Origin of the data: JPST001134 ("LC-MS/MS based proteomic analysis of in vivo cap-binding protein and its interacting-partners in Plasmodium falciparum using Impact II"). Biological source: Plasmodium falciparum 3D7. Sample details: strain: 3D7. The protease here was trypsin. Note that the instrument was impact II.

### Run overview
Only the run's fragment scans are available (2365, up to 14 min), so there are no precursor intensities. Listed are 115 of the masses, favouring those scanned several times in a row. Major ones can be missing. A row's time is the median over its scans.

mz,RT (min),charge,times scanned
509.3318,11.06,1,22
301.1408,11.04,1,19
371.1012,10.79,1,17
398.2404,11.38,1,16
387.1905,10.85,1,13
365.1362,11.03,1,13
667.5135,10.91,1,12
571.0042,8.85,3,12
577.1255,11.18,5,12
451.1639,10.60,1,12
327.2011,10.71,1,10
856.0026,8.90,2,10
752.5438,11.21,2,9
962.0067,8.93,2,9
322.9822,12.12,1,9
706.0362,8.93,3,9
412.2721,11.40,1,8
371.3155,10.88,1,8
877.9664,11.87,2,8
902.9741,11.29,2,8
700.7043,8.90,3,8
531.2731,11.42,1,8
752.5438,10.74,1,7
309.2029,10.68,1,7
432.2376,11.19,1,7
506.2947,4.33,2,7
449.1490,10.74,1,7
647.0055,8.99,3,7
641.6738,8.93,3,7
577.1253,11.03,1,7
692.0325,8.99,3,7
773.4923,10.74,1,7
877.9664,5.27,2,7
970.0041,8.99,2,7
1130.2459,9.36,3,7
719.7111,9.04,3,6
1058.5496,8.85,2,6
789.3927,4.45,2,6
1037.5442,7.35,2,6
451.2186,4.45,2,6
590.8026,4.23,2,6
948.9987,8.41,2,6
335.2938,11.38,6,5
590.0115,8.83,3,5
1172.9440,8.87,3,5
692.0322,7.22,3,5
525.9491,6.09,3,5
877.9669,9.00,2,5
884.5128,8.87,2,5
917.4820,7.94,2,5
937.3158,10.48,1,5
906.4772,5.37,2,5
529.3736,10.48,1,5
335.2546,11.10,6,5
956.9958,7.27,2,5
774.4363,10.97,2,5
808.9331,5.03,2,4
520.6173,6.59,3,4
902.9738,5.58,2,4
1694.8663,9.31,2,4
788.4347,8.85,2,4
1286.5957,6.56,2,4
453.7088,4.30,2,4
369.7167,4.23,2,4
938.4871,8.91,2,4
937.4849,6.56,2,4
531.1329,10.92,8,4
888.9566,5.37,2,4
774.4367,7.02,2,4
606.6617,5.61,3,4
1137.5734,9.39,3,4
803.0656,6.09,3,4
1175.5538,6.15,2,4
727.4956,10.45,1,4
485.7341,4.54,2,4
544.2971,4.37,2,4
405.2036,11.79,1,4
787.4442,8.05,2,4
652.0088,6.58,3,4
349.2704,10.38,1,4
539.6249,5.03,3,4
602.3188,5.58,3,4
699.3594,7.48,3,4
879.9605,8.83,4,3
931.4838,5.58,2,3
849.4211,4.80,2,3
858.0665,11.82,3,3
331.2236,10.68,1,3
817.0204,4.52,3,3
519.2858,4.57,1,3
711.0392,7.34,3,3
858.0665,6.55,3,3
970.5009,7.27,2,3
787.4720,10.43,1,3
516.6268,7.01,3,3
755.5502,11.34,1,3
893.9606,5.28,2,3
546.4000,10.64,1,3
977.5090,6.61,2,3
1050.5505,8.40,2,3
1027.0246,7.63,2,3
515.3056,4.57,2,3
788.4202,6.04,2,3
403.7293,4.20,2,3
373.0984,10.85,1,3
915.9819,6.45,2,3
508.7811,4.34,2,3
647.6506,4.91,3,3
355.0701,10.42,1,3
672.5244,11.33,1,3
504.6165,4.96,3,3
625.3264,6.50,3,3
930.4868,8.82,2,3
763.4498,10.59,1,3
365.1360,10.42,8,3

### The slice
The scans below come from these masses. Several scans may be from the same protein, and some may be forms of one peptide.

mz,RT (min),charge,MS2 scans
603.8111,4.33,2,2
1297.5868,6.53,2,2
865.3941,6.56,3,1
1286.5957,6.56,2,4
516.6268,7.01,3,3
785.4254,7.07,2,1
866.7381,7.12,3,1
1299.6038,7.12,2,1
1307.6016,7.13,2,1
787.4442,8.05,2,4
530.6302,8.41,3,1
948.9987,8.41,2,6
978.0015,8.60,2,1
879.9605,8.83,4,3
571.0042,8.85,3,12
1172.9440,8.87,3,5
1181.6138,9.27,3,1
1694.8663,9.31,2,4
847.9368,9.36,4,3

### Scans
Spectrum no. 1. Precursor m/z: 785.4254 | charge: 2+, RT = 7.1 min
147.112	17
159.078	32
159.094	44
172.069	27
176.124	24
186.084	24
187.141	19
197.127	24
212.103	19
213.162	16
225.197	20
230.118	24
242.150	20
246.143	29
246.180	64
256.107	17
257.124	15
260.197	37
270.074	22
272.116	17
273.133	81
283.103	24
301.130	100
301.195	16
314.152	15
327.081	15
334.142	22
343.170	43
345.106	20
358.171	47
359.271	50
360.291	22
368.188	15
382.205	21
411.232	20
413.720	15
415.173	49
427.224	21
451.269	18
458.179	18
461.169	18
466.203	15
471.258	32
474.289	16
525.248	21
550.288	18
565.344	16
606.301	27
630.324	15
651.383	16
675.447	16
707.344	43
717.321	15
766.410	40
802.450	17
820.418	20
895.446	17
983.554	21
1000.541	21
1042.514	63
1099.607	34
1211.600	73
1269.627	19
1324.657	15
Proposed peptide: TGAQLVDLYIDLVK, carrying a sodium ion in place of a proton (+21.982 Da) at an undetermined site
Certainty: 90%
Next best: none
Source protein: Enolase (ENO, Q8IJN7)
Fragment matches: 147.11 y1+; 159.08 b2+; 212.10 b3-H2O+; 230.12 b3+; 246.18 y2+; 257.12 int. GAQ; 358.17 b4+; 359.27 y3+; 471.26 b5+; 474.29 y4+; 707.34 b7+; 820.42 b8+; 1000.54 y8+; 1099.61 y9+; 1211.60 b11+; 1324.66 b12+

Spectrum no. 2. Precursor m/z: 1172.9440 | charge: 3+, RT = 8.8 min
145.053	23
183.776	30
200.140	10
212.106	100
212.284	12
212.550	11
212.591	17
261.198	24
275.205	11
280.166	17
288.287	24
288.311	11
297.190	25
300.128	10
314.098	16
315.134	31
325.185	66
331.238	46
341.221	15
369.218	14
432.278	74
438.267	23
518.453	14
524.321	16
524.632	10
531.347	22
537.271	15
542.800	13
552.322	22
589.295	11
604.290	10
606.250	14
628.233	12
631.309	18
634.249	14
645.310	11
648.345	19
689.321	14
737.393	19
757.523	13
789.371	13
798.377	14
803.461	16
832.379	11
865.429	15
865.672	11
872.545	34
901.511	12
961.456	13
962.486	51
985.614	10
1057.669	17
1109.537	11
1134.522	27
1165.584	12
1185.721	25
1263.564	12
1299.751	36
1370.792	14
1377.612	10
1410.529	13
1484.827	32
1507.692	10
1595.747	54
Proposed peptide: KYGIDATNVGDEGGFAPNILNANEALDLLVTAIK
Certainty: 90%
Next best: none
Source protein: Enolase (ENO, Q8IJN7)
Fragment matches: 300.13 int. NAN; 325.19 int. PNI; 331.24 y3+; 341.22 int. NIL; 432.28 y4+; 531.35 y5+; 631.31 b6-NH3+; 648.35 b6+; 689.32 b14++; 757.52 y7+; 789.37 b16-H2O++; 798.38 b16++; 872.55 y8+; 962.49 b9+; 985.61 y9+; 1109.54 b22++; 1134.52 b11+; 1185.72 y11+; 1263.56 b12+; 1299.75 y12+; 1370.79 y13+; 1377.61 b14+; 1484.83 y14+; 1507.69 b15-NH3+; 1595.75 b16+

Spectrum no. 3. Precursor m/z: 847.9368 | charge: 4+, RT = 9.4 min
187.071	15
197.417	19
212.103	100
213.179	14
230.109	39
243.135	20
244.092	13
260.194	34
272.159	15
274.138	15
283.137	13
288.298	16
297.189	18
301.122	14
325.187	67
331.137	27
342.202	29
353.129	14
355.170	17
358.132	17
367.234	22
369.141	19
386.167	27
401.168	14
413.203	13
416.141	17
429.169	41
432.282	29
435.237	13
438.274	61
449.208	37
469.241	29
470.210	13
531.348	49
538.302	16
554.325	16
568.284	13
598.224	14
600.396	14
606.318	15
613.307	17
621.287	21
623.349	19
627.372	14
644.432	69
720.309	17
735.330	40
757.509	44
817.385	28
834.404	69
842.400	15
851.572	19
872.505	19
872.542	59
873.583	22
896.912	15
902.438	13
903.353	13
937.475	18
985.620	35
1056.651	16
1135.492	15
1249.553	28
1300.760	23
Compared with scan 2, the neutral mass is about 128.09 Da lighter. Shared peaks include scan 2's y4+, y5+, y7+, y8+ and y9+. Moved by the same mass: scan 2's b9+ to 834.40 (b8+ here), b12+ to 1135.49 (b11+ here).
Proposed peptide: YGIDATNVGDEGGFAPNILNANEALDLLVTAIK
Certainty: 90%
Next best: none
Source protein: Enolase (ENO, Q8IJN7)
Fragment matches: 244.09 int. EGG; 260.19 y2+; 272.16 int. VTA; 325.19 int. PNI; 342.20 int. LDL; 386.17 int. NVGD; 401.17 int. VGDE; 429.17 int. NANE; 432.28 y4+; 449.21 b4+; 531.35 y5+; 621.29 b6+; 623.35 int. PNILNA; 644.43 y6+; 735.33 b7+; 757.51 y7+; 817.39 b8-NH3+; 834.40 b8+; 872.54 y8+; 985.62 y9+; 1056.65 y10+; 1135.49 b11+; 1249.55 b13+

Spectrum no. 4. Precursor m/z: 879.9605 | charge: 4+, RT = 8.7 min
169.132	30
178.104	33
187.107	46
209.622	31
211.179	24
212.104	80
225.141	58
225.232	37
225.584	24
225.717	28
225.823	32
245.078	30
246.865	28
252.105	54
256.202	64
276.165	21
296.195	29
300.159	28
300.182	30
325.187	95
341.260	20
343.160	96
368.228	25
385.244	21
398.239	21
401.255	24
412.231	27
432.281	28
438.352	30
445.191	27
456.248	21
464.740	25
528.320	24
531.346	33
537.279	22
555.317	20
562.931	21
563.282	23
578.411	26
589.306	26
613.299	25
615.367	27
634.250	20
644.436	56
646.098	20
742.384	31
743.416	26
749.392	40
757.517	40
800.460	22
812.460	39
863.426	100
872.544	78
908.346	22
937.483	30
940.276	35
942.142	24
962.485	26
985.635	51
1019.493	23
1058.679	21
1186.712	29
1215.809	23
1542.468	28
The same neutral mass as scan 2, at another charge and at about the same time. Recurring here: scan 2's b9+, y4+, y5+, y7+, y8+ and y9+.
Proposed peptide: KYGIDATNVGDEGGFAPNILNANEALDLLVTAIK
Certainty: 90%
Next best: none
Source protein: Enolase (ENO, Q8IJN7)
Fragment matches: 325.19 int. PNI; 385.24 int. LVTA; 432.28 y4+; 531.35 y5+; 644.44 y6+; 749.39 b7+; 757.52 y7+; 863.43 b8+; 872.54 y8+; 962.49 b9+; 985.64 y9+

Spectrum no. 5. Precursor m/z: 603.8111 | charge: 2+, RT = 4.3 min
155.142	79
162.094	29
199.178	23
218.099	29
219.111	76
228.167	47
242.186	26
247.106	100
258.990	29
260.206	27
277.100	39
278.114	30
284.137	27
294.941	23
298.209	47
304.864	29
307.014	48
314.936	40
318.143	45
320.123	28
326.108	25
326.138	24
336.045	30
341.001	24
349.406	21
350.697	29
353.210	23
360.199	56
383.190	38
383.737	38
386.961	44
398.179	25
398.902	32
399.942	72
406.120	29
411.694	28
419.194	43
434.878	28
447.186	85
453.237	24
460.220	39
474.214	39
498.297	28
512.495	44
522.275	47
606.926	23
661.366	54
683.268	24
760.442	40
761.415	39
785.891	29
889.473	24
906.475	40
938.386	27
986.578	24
Proposed peptide: (+26)-YGAEVYHTLK
Certainty: 65%
Next best: none
Source protein: Enolase (ENO, Q8IJN7), if the peptide is right
Fragment matches: 219.11 a2+; 242.19 y2-H2O+; 247.11 b2+; 318.14 b3+; 447.19 b4+; 474.21 b8++; 498.30 y4+; 661.37 y5+; 889.47 y7+

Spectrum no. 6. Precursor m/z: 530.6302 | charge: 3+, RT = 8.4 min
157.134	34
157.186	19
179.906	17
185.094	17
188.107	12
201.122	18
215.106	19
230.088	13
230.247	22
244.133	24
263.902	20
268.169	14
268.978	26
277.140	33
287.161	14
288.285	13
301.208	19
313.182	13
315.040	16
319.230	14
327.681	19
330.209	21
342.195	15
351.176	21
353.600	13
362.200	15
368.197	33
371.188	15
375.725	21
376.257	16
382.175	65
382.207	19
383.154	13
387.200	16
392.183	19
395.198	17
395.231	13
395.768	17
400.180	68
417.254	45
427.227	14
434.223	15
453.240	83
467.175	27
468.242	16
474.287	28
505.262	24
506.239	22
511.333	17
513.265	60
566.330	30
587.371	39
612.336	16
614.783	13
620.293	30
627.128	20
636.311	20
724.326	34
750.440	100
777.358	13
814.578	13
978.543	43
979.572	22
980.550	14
Proposed peptide: (ac)-TGAQLVDLYIDLVK
Certainty: 35%
Next best: none
Source protein: Enolase (ENO, Q8IJN7), if the peptide is right
Fragment matches: 244.13 a3+; 375.73 y6++; 382.18 b4-H2O+; 383.15 b4-NH3+; 400.18 b4+; 474.29 y4+; 505.26 int. DLYI; 513.27 b5+; 587.37 y5+; 612.34 b6+; 750.44 y6+; 978.54 y8+

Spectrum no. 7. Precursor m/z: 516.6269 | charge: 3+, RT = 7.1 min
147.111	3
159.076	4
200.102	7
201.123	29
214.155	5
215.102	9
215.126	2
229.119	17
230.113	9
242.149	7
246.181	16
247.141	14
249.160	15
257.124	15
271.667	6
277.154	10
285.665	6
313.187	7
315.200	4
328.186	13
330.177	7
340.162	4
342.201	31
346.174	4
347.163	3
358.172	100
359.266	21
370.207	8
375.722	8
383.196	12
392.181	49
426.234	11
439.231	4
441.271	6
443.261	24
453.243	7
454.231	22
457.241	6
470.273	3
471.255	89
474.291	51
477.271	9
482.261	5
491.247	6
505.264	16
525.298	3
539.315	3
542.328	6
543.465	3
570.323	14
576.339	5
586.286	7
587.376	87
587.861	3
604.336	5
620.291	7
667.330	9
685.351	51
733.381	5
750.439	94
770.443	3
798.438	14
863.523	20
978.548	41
Against scan 1, the neutral mass is about 21.98 Da lighter. Shared peaks include that scan's b2+, b3+, b4+, b5+, y1+, y2+, y3+ and y4+. Shifted by that mass: that scan's b7+ to 685.35, b8+ to 798.44, y8+ to 978.55.
Proposed peptide: TGAQLVDLYIDLVK
Certainty: 99%
Next best: none
Source protein: Enolase (ENO, Q8IJN7)
Fragment matches: 147.11 y1+; 159.08 b2+; 200.10 int. AQ; 201.12 int. DL-CO; 214.16 int. QL-CO; 215.10 int. VD; 229.12 int. DL; 230.11 b3+; 242.15 int. QL; 246.18 y2+; 249.16 int. LY-CO; 257.12 int. GAQ; 277.15 int. LY; 313.19 int. AQL; 328.19 int. LVD; 330.18 a4+; 340.16 b4-H2O+; 342.20 int. IDL; 358.17 b4+; 359.27 y3+; 370.21 int. GAQL; 375.72 y6++; 392.18 int. DLY; 441.27 int. LVDL; 443.26 a5+; 453.24 b5-H2O+; 454.23 b5-NH3+; 471.26 b5+; 474.29 y4+; 491.25 int. VDLY; 505.26 int. DLYI; 539.32 y9++; 542.33 a6+; 570.32 b6+; 587.38 y5+; 685.35 b7+; 750.44 y6+; 770.44 a8+; 798.44 b8+; 863.52 y7+; 978.55 y8+

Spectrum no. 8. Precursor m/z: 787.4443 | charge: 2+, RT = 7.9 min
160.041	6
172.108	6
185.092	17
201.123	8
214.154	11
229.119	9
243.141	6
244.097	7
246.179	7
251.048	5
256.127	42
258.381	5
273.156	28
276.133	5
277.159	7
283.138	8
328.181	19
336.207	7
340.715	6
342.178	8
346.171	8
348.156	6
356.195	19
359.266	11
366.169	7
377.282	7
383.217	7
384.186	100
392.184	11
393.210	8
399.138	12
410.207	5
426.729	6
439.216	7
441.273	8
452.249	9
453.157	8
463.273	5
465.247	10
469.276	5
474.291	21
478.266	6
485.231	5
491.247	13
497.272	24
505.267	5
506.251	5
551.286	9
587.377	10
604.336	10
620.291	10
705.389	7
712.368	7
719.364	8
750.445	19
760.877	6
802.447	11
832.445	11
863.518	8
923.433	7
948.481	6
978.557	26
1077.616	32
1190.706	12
Relative to scan 7, the neutral mass is about 26.02 Da heavier. Recurring here: that scan's y2+, y3+, y4+, y5+, y6+, y7+ and y8+. Moved by the same mass: scan 7's b2+ to 185.09, b3+ to 256.13, b4+ to 384.19, b5+ to 497.27.
Proposed peptide: (+26)-TGAQLVDLYIDLVK
Certainty: 90%
Next best: none
Source protein: Enolase (ENO, Q8IJN7)
Fragment matches: 185.09 b2+; 201.12 int. DL-CO; 229.12 int. DL; 246.18 y2+; 256.13 b3+; 356.20 a4+; 359.27 y3+; 384.19 b4+; 392.18 int. DLY; 441.27 int. LVDL; 469.28 a5+; 474.29 y4+; 491.25 int. VDLY; 497.27 b5+; 505.27 int. DLYI; 587.38 y5+; 750.45 y6+; 863.52 y7+; 978.56 y8+; 1077.62 y9+; 1190.71 y10+

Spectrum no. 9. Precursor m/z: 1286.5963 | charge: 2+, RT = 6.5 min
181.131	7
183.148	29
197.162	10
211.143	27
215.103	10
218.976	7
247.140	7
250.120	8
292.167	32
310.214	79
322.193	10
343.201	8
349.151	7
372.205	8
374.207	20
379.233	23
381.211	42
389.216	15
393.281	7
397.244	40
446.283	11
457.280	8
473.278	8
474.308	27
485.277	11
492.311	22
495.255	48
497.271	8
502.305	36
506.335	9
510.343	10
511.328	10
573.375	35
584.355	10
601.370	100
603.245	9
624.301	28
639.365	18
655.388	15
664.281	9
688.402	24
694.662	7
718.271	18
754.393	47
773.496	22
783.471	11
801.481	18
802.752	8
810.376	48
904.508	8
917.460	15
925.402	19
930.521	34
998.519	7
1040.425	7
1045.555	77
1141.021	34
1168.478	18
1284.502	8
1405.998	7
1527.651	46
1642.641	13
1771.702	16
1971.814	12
Proposed peptide: KYPIVSIEDPFDQDDWENYAK
Certainty: 99%
Next best: none
Source protein: Enolase (ENO, Q8IJN7)
Fragment matches: 183.15 int. PI-CO; 211.14 int. PI; 292.17 b2+; 310.21 int. PIV; 349.15 int. NYA; 374.21 int. YPI; 381.21 y3+; 389.22 b3+; 397.24 int. PIVS; 474.31 a4+; 485.28 b4-NH3+; 495.26 y4+; 502.31 b4+; 573.38 a5+; 584.36 b5-NH3+; 601.37 b5+; 624.30 y5+; 639.37 int. PIVSIE; 688.40 b6+; 783.47 b7-H2O+; 801.48 b7+; 810.38 y6+; 925.40 y7+; 930.52 b8+; 1040.43 y8+; 1045.56 b9+; 1141.02 y19++; 1168.48 y9+; 1527.65 y12+; 1642.64 y13+; 1771.70 y14+; 1971.81 y16+

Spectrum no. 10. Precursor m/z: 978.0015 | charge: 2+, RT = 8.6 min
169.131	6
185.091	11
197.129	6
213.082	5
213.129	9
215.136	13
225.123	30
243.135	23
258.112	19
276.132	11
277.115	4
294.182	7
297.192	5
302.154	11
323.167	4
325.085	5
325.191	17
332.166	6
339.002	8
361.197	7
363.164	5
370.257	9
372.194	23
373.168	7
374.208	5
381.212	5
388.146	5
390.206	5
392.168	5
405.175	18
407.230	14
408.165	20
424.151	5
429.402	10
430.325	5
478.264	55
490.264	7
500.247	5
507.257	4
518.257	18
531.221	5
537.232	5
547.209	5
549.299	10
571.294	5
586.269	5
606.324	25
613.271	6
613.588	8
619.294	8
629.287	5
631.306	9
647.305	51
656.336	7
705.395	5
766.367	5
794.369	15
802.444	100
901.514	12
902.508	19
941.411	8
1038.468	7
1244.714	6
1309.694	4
Proposed peptide: (ac)-LSFQEFM(ox)IVPVGAPSFK
Certainty: 90%
Next best: none
Source protein: Enolase (ENO, Q8IJN7)
Fragment matches: 185.09 int. PS; 197.13 int. VP; 215.14 a2+; 225.12 b2-H2O+; 243.14 b2+; 276.13 int. FQ; 294.18 y2+; 363.16 int. SFQ; 372.19 b3-H2O+; 381.21 y3+; 390.21 b3+; 405.18 int. FQE; 424.15 int. EFM(ox); 478.26 y4+; 490.26 a4+; 500.25 b4-H2O+; 518.26 b4+; 549.30 y5+; 606.32 y6+; 629.29 b5-H2O+; 647.31 b5+; 705.40 y7+; 794.37 b6+; 802.44 y8+; 901.51 y9+; 941.41 b7+

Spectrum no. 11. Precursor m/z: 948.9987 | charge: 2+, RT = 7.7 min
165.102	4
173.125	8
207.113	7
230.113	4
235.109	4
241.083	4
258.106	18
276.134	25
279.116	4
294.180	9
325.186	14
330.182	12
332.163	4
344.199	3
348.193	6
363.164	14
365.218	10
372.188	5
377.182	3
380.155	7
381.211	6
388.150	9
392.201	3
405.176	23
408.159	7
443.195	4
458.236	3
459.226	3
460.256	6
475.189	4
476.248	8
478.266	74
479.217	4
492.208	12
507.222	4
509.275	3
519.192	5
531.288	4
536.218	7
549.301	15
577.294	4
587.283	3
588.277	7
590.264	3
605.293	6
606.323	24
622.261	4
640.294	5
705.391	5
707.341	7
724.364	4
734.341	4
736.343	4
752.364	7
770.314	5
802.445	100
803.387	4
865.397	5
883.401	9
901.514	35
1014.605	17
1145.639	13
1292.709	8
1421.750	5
Compared with scan 10, the neutral mass is about 58.01 Da lighter. Recurring here: that scan's y2+, y3+, y4+, y5+, y6+, y7+, y8+ and y9+. Moved by the same mass: scan 10's b7+ to 883.40.
Proposed peptide: LSFQEFMIVPVGAPSFK
Certainty: 99%
Next best: none
Source protein: Enolase (ENO, Q8IJN7)
Fragment matches: 173.13 a2+; 207.11 int. SF-CO; 230.11 int. QE-CO; 235.11 int. SF; 258.11 int. QE; 276.13 int. FQ; 279.12 int. FM; 294.18 y2+; 325.19 int. PVGA; 330.18 b3-H2O+; 332.16 int. PSF; 344.20 int. MIV; 348.19 b3+; 363.16 int. SFQ; 381.21 y3+; 392.20 int. FMI; 405.18 int. FQE; 408.16 int. EFM; 458.24 b4-H2O+; 459.23 b4-NH3+; 460.26 y4-H2O+; 476.25 b4+; 478.27 y4+; 492.21 int. SFQE; 509.28 int. PVGAPS; 531.29 y5-H2O+; 536.22 int. QEFM; 549.30 y5+; 577.29 a5+; 587.28 b5-H2O+; 605.29 b5+; 606.32 y6+; 705.39 y7+; 724.36 a6+; 734.34 b6-H2O+; 752.36 b6+; 802.45 y8+; 865.40 b7-H2O+; 883.40 b7+; 901.51 y9+; 1014.61 y10+; 1145.64 y11+; 1292.71 y12+; 1421.75 y13+

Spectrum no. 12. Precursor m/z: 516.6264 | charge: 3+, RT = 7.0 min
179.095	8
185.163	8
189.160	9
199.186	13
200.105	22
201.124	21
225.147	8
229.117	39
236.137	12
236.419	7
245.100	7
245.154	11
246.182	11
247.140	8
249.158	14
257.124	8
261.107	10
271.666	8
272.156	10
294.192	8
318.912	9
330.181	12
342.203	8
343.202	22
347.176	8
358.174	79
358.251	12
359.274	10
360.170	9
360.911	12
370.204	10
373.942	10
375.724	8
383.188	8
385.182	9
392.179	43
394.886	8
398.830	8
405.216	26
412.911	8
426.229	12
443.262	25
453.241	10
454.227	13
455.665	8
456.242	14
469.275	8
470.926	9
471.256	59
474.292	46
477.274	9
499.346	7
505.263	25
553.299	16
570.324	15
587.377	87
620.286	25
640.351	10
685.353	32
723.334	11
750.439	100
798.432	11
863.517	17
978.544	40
Same precursor as scan 7 and at about the same time. The peaks in common include that scan's b8+, y2+, y4+, y5+, y6+, y6++, y7+ and y8+.
Proposed peptide: TGAQLVDLYIDLVK
Certainty: 99%
Next best: none
Source protein: Enolase (ENO, Q8IJN7)
Fragment matches: 201.12 int. DL-CO; 229.12 int. DL; 246.18 y2+; 257.12 int. GAQ; 294.19 y5++; 342.20 int. IDL; 358.17 b4+; 375.72 y6++; 392.18 int. DLY; 443.26 a5+; 453.24 b5-H2O+; 454.23 b5-NH3+; 456.24 int. QLVD; 471.26 b5+; 474.29 y4+; 505.26 int. DLYI; 553.30 b6-NH3+; 570.32 b6+; 587.38 y5+; 685.35 b7+; 750.44 y6+; 798.43 b8+; 863.52 y7+; 978.54 y8+

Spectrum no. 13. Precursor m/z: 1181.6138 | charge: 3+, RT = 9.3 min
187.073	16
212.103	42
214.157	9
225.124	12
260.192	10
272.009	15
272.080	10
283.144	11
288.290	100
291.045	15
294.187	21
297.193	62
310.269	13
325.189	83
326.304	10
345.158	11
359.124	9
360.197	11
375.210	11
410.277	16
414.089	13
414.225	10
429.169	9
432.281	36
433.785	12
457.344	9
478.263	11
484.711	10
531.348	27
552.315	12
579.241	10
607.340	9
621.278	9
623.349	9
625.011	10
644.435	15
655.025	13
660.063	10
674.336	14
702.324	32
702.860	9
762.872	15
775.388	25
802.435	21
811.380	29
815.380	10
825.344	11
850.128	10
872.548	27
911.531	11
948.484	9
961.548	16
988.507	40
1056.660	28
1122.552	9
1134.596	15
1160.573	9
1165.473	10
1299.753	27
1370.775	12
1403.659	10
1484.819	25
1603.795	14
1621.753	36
Proposed peptide: (+26)-KYGIDATNVGDEGGFAPNILNANEALDLLVTAIK
Certainty: 30%
Next best: none
Source protein: Enolase (ENO, Q8IJN7), if the peptide is right
Fragment matches: 260.19 y2+; 325.19 int. PNI; 375.21 b3+; 432.28 y4+; 531.35 y5+; 552.32 int. PNILN; 623.35 int. PNILNA; 644.44 y6+; 702.32 b14++; 775.39 b7+; 811.38 b16++; 872.55 y8+; 961.55 y18++; 988.51 b9+; 1056.66 y10+; 1122.55 b22++; 1160.57 b11+; 1299.75 y12+; 1370.78 y13+; 1403.66 b14+; 1484.82 y14+; 1621.75 b16+

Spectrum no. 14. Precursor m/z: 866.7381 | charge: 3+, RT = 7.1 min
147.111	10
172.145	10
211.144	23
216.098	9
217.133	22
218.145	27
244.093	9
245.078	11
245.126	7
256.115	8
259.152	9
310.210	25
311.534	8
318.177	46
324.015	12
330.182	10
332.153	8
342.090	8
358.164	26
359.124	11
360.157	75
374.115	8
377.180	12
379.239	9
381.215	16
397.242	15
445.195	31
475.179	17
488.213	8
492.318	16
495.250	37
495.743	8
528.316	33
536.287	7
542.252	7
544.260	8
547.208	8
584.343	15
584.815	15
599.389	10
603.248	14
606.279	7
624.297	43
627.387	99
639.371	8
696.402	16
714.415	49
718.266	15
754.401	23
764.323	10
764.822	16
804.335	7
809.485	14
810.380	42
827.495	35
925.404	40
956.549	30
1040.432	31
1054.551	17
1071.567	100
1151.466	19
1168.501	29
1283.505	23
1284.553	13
Relative to scan 9, this peptide measures about 26.01 Da heavier. The peaks in common include that scan's y3+, y4+, y5+, y6+, y7+, y8+ and y9+. Shifted by that mass: that scan's b2+ to 318.18, b4+ to 528.32, b5+ to 627.39, b6+ to 714.42, b7+ to 827.50.
Proposed peptide: (+26)-KYPIVSIEDPFDQDDWENYAK
Certainty: 85%
Next best: none
Source protein: Enolase (ENO, Q8IJN7)
Fragment matches: 147.11 y1+; 211.14 int. PI; 216.10 int. DQ-CO; 217.13 int. PF-CO; 244.09 int. DQ; 245.08 int. ED; 245.13 int. PF; 310.21 int. PIV; 318.18 b2+; 360.16 int. DPF; 381.22 y3+; 397.24 int. PIVS; 445.20 int. SIED; 475.18 int. DPFD; 488.21 int. PFDQ; 495.25 y4+; 528.32 b4+; 536.29 b9++; 584.82 b10++; 599.39 a5+; 606.28 y5-H2O+; 624.30 y5+; 627.39 b5+; 639.37 int. PIVSIE; 696.40 b6-H2O+; 714.42 b6+; 718.27 int. PFDQDD; 764.32 y12++; 764.82 y12++ iso1; 809.49 b7-H2O+; 810.38 y6+; 827.50 b7+; 925.40 y7+; 956.55 b8+; 1040.43 y8+; 1054.55 b9-NH3+; 1071.57 b9+; 1151.47 y9-NH3+; 1168.50 y9+; 1283.51 y10+

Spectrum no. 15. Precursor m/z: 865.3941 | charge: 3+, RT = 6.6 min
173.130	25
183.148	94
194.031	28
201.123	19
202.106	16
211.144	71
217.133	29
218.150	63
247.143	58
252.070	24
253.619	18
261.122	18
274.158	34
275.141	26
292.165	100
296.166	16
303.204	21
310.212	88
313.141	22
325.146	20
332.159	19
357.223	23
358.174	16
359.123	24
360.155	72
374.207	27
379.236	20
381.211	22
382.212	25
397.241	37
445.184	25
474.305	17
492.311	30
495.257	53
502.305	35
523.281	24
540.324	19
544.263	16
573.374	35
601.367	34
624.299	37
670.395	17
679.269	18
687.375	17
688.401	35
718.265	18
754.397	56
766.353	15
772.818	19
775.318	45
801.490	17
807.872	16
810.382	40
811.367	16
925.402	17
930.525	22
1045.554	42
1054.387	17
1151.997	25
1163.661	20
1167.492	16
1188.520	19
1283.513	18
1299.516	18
Relative to scan 9, this peptide measures about 21.98 Da heavier. The peaks in common include scan 9's b7+, b8+, b9+, y3+, y4+, y5+, y6+ and y7+. Shifted by that mass, divided by the ion's charge: that scan's y19++ to 1152.00.
Proposed peptide: KYPIVSIEDPFDQDDWENYAK plus a sodium ion in place of a proton (+21.982 Da), site not determined
Certainty: 90%
Next best: none
Source protein: Enolase (ENO, Q8IJN7)
Fragment matches: 201.12 y2-NH3+; 218.15 y2+; 274.16 b2-H2O+; 275.14 b2-NH3+; 292.17 b2+; 310.21 int. PIV; 360.16 int. DPF; 374.21 int. YPI; 381.21 y3+; 397.24 int. PIVS; 474.31 a4+; 495.26 y4+; 502.31 b4+; 523.28 b9++; 573.37 a5+; 601.37 b5+; 624.30 y5+; 670.40 b6-H2O+; 688.40 b6+; 718.27 y11-NH3++; 775.32 y12++; 801.49 b7+; 810.38 y6+; 925.40 y7+; 930.53 b8+; 1045.55 b9+; 1152.00 y19++

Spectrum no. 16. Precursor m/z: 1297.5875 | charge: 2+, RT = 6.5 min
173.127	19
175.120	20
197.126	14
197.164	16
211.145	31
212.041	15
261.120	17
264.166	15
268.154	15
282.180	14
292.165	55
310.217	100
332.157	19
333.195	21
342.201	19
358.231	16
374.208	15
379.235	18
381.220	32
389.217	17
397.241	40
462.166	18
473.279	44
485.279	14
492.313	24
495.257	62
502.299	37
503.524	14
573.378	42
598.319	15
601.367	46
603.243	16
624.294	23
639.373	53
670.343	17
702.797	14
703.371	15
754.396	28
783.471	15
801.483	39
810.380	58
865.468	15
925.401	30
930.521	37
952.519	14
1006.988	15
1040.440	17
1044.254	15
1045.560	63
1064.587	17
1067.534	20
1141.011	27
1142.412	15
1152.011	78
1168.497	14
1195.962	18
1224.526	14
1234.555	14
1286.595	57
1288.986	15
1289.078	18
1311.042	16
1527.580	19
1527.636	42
The same neutral mass as scan 15, at another charge and at about the same time. A modification may sit on another residue here, which would move the fragments between the two sites. Shared peaks include that scan's b7+, b8+, y3+, y4+, y5+, y6+, y7+ and y19++.
Proposed peptide: KYPIVSIEDPFDQDDWENYAK, carrying a sodium ion in place of a proton (+21.982 Da) at an undetermined site
Certainty: 90%
Next best: none
Source protein: Enolase (ENO, Q8IJN7)
Fragment matches: 264.17 a2+; 292.17 b2+; 374.21 int. YPI; 381.22 y3+; 389.22 b3+; 397.24 int. PIVS; 485.28 b4-NH3+; 495.26 y4+; 502.30 b4+; 573.38 a5+; 601.37 b5+; 603.24 int. PFDQD; 624.29 y5+; 639.37 int. PIVSIE; 783.47 b7-H2O+; 801.48 b7+; 810.38 y6+; 925.40 y7+; 930.52 b8+; 1040.44 y8+; 1067.53 b9+; 1152.01 y19++; 1168.50 y9+; 1224.53 b20++; 1289.08 precursor-NH3++; 1527.64 y12+

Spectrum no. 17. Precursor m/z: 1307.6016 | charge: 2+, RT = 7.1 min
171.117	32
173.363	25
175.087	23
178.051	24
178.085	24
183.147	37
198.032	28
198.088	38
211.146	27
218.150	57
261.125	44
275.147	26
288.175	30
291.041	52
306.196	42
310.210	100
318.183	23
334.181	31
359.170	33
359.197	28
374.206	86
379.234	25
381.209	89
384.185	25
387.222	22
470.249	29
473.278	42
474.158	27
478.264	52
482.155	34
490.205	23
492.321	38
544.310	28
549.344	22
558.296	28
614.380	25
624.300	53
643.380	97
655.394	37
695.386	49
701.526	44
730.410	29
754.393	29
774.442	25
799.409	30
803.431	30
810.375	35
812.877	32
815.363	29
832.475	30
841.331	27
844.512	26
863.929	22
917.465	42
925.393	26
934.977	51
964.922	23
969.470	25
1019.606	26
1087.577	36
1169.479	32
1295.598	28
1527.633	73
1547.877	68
Relative to scan 9, this peptide measures about 42.01 Da heavier. The peaks in common include scan 9's y3+, y5+, y6+, y7+ and y12+. Shifted by that mass: scan 9's b2+ to 334.18, b4+ to 544.31, b5+ to 643.38, b6+ to 730.41, b9+ to 1087.58.
Proposed peptide: K(ac)YPIVSIEDPFDQDDWENYAK
Certainty: 65%
Next best: (ac)-KYPIVSIEDPFDQDDWENYAK (prob. 10%)
These differ only in where the modification sits.
Source protein: Enolase (ENO, Q8IJN7), if the peptide is right
Fragment matches (best match): 218.15 y2+; 310.21 int. PIV; 334.18 b2+; 374.21 int. YPI; 381.21 y3+; 544.31 b4+; 624.30 y5+; 643.38 b5+; 730.41 b6+; 810.38 y6+; 925.39 y7+; 1087.58 b9+; 1527.63 y12+

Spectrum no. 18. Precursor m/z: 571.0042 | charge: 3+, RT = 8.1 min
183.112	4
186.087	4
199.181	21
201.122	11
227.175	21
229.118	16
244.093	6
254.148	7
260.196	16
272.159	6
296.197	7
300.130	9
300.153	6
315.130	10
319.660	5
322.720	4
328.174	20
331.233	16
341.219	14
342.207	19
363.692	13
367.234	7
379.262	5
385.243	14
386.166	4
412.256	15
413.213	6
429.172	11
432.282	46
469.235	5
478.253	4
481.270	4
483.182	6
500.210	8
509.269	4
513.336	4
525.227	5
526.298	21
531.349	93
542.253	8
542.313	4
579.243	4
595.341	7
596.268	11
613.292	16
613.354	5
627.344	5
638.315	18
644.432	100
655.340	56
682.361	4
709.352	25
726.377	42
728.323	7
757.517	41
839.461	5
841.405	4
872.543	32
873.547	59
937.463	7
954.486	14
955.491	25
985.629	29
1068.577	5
Relative to scan 3, the neutral mass is about 1677.73 Da lighter. The peaks in common include scan 3's y2+, y4+, y5+, y6+, y7+, y8+ and y9+.
Proposed peptide: ILNANEALDLLVTAIK
Certainty: 99%
Next best: none
Source protein: Enolase (ENO, Q8IJN7)
Fragment matches: 183.11 int. VT-H2O; 186.09 int. NA; 199.18 a2+; 201.12 int. VT; 227.18 b2+; 229.12 int. LD; 244.09 int. NE; 254.15 int. VTA-H2O; 260.20 y2+; 272.16 int. VTA; 300.13 int. NAN; 300.15 int. ALD; 315.13 int. ANE; 322.72 y6++; 331.23 y3+; 341.22 b3+; 379.26 y7++; 385.24 int. LVTA; 386.17 int. ANEA; 412.26 b4+; 413.21 int. LNAN; 429.17 int. NANE; 432.28 y4+; 509.27 b5-NH3+; 513.34 y5-H2O+; 526.30 b5+; 531.35 y5+; 627.34 a6+; 638.32 b6-NH3+; 644.43 y6+; 655.34 b6+; 709.35 b7-NH3+; 726.38 b7+; 757.52 y7+; 839.46 b8+; 872.54 y8+; 937.46 b9-NH3+; 954.49 b9+; 985.63 y9+

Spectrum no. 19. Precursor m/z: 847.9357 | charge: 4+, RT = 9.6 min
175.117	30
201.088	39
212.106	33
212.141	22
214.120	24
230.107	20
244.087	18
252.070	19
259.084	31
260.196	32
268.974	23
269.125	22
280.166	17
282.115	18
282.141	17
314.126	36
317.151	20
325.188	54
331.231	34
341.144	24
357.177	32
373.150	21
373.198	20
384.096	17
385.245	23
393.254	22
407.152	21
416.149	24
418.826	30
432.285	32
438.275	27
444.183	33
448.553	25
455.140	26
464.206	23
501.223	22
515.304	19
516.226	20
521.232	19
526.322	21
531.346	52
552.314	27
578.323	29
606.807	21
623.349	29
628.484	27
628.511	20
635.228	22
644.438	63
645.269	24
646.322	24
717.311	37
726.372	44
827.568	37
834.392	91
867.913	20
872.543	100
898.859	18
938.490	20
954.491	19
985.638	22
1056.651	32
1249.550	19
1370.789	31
Same precursor as scan 3 and at about the same time. Shared peaks include that scan's b13+, y2+, y4+, y5+, y6+, y8+, y9+ and y10+.
Proposed peptide: YGIDATNVGDEGGFAPNILNANEALDLLVTAIK
Certainty: 90%
Next best: none
Source protein: Enolase (ENO, Q8IJN7)
Fragment matches: 260.20 y2+; 325.19 int. PNI; 331.23 y3+; 357.18 int. GIDA; 385.25 int. LVTA; 432.29 y4+; 531.35 y5+; 552.31 int. PNILN; 623.35 int. PNILNA; 644.44 y6+; 717.31 b7-H2O+; 834.39 b8+; 872.54 y8+; 985.64 y9+; 1056.65 y10+; 1249.55 b13+; 1370.79 y13+

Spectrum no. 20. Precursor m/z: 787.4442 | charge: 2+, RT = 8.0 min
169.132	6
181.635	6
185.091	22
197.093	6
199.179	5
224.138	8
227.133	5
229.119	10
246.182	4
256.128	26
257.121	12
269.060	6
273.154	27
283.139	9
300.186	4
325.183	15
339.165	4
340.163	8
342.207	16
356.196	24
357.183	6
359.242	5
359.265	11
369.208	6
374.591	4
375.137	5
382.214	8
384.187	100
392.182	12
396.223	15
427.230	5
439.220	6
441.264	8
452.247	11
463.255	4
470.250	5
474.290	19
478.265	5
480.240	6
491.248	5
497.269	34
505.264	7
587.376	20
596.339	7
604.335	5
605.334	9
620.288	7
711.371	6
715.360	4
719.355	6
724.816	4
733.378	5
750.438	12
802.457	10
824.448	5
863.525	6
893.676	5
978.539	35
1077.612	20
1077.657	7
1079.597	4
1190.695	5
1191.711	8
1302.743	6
Same precursor as scan 8 and at about the same time. The peaks in common include scan 8's y3+, y4+, y5+, y6+, y7+, y8+, y9+ and y10+.
Proposed peptide: (+26)-TGAQLVDLYIDLVK
Certainty: 85%
Next best: none
Source protein: Enolase (ENO, Q8IJN7)
Fragment matches: 185.09 b2+; 229.12 int. DL; 246.18 y2+; 256.13 b3+; 359.27 y3+; 384.19 b4+; 392.18 int. DLY; 474.29 y4+; 480.24 b5-NH3+; 491.25 int. VDLY; 497.27 b5+; 505.26 int. DLYI; 587.38 y5+; 596.34 b6+; 711.37 b7+; 750.44 y6+; 824.45 b8+; 863.53 y7+; 978.54 y8+; 1077.61 y9+; 1190.70 y10+

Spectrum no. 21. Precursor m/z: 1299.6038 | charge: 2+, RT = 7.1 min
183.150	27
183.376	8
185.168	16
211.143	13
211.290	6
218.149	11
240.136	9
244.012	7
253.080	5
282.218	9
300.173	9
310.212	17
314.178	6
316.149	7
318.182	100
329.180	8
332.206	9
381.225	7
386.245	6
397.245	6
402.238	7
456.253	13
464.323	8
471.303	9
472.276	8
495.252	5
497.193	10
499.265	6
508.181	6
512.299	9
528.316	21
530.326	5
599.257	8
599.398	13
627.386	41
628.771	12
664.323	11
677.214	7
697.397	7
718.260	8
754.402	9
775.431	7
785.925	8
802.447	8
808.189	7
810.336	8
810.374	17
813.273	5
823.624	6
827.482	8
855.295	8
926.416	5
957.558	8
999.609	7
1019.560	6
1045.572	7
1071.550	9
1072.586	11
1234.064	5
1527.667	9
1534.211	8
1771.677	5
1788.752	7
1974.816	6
Same neutral mass and time as scan 14, whose b2+, b4+, b5+, b7+, b9+, y3+, y4+ and y6+ are here too. So this is probably the same peptide, though this scan can't settle it alone.
Proposed peptide: no reliable match

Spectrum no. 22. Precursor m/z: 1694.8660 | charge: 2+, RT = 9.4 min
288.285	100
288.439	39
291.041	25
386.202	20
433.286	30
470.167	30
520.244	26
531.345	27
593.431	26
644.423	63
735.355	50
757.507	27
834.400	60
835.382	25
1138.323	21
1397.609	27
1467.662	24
Same neutral mass as scan 3, at another charge and at about the same time. The peaks in common include that scan's b8+, y5+, y6+ and y7+.
Proposed peptide: YGIDATNVGDEGGFAPNILNANEALDLLVTAIK
Certainty: 60%
Next best: none
Source protein: Enolase (ENO, Q8IJN7), if the peptide is right
Fragment matches: 386.20 int. ATNV; 520.24 b5+; 531.35 y5+; 644.42 y6+; 757.51 y7+; 834.40 b8+; 1467.66 b15+

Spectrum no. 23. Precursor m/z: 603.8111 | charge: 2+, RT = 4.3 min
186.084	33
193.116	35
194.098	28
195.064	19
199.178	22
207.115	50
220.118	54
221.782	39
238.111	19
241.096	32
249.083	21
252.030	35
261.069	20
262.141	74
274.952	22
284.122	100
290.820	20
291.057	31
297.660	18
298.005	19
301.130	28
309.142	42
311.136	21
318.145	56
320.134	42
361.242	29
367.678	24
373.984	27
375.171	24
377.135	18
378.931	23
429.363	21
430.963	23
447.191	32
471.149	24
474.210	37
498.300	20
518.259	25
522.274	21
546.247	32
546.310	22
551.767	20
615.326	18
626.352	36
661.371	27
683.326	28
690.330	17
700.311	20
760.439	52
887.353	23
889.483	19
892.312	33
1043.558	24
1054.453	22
Proposed peptide: unidentified

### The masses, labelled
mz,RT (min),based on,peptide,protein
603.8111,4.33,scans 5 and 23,(+26)-YGAEVYHTLK (uncertain),"ENO, if the peptide is right"
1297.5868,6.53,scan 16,"KYPIVSIEDPFDQDDWENYAK, carrying a sodium ion in place of a proton (+21.982 Da) at an undetermined site",ENO
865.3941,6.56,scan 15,KYPIVSIEDPFDQDDWENYAK with a sodium ion in place of a proton (+21.982 Da); the site is not settled,ENO
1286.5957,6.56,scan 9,KYPIVSIEDPFDQDDWENYAK,ENO
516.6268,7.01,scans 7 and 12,TGAQLVDLYIDLVK,ENO
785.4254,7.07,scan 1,"TGAQLVDLYIDLVK, carrying a sodium ion in place of a proton (+21.982 Da) at an undetermined site",ENO
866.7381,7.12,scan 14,(+26)-KYPIVSIEDPFDQDDWENYAK,ENO
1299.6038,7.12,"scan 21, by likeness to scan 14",(+26)-KYPIVSIEDPFDQDDWENYAK,ENO
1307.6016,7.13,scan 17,K(ac)YPIVSIEDPFDQDDWENYAK (uncertain),"ENO, if the peptide is right"
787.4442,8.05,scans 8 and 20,(+26)-TGAQLVDLYIDLVK,ENO
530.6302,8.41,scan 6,(ac)-TGAQLVDLYIDLVK (only a guess),"ENO, if the peptide is right"
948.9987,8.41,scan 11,LSFQEFMIVPVGAPSFK,ENO
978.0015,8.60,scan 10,(ac)-LSFQEFM(ox)IVPVGAPSFK,ENO
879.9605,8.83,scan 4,KYGIDATNVGDEGGFAPNILNANEALDLLVTAIK,ENO
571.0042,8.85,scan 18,ILNANEALDLLVTAIK,ENO
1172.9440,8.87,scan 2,KYGIDATNVGDEGGFAPNILNANEALDLLVTAIK,ENO
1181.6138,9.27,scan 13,(+26)-KYGIDATNVGDEGGFAPNILNANEALDLLVTAIK (only a guess),"ENO, if the peptide is right"
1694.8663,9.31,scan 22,YGIDATNVGDEGGFAPNILNANEALDLLVTAIK (uncertain),"ENO, if the peptide is right"
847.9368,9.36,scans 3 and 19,YGIDATNVGDEGGFAPNILNANEALDLLVTAIK,ENO

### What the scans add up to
- Scans 1, 2, 3, 4, 7, 8, 9, 10, 11, 12, 14, 15, 16, 18, 19 and 20: 6 peptides of Enolase (ENO, Q8IJN7). These scans cover residues 171-187, 207-240 and 283-317 of its 446 residues. Scans 5, 6, 13, 17 and 22 may belong here too.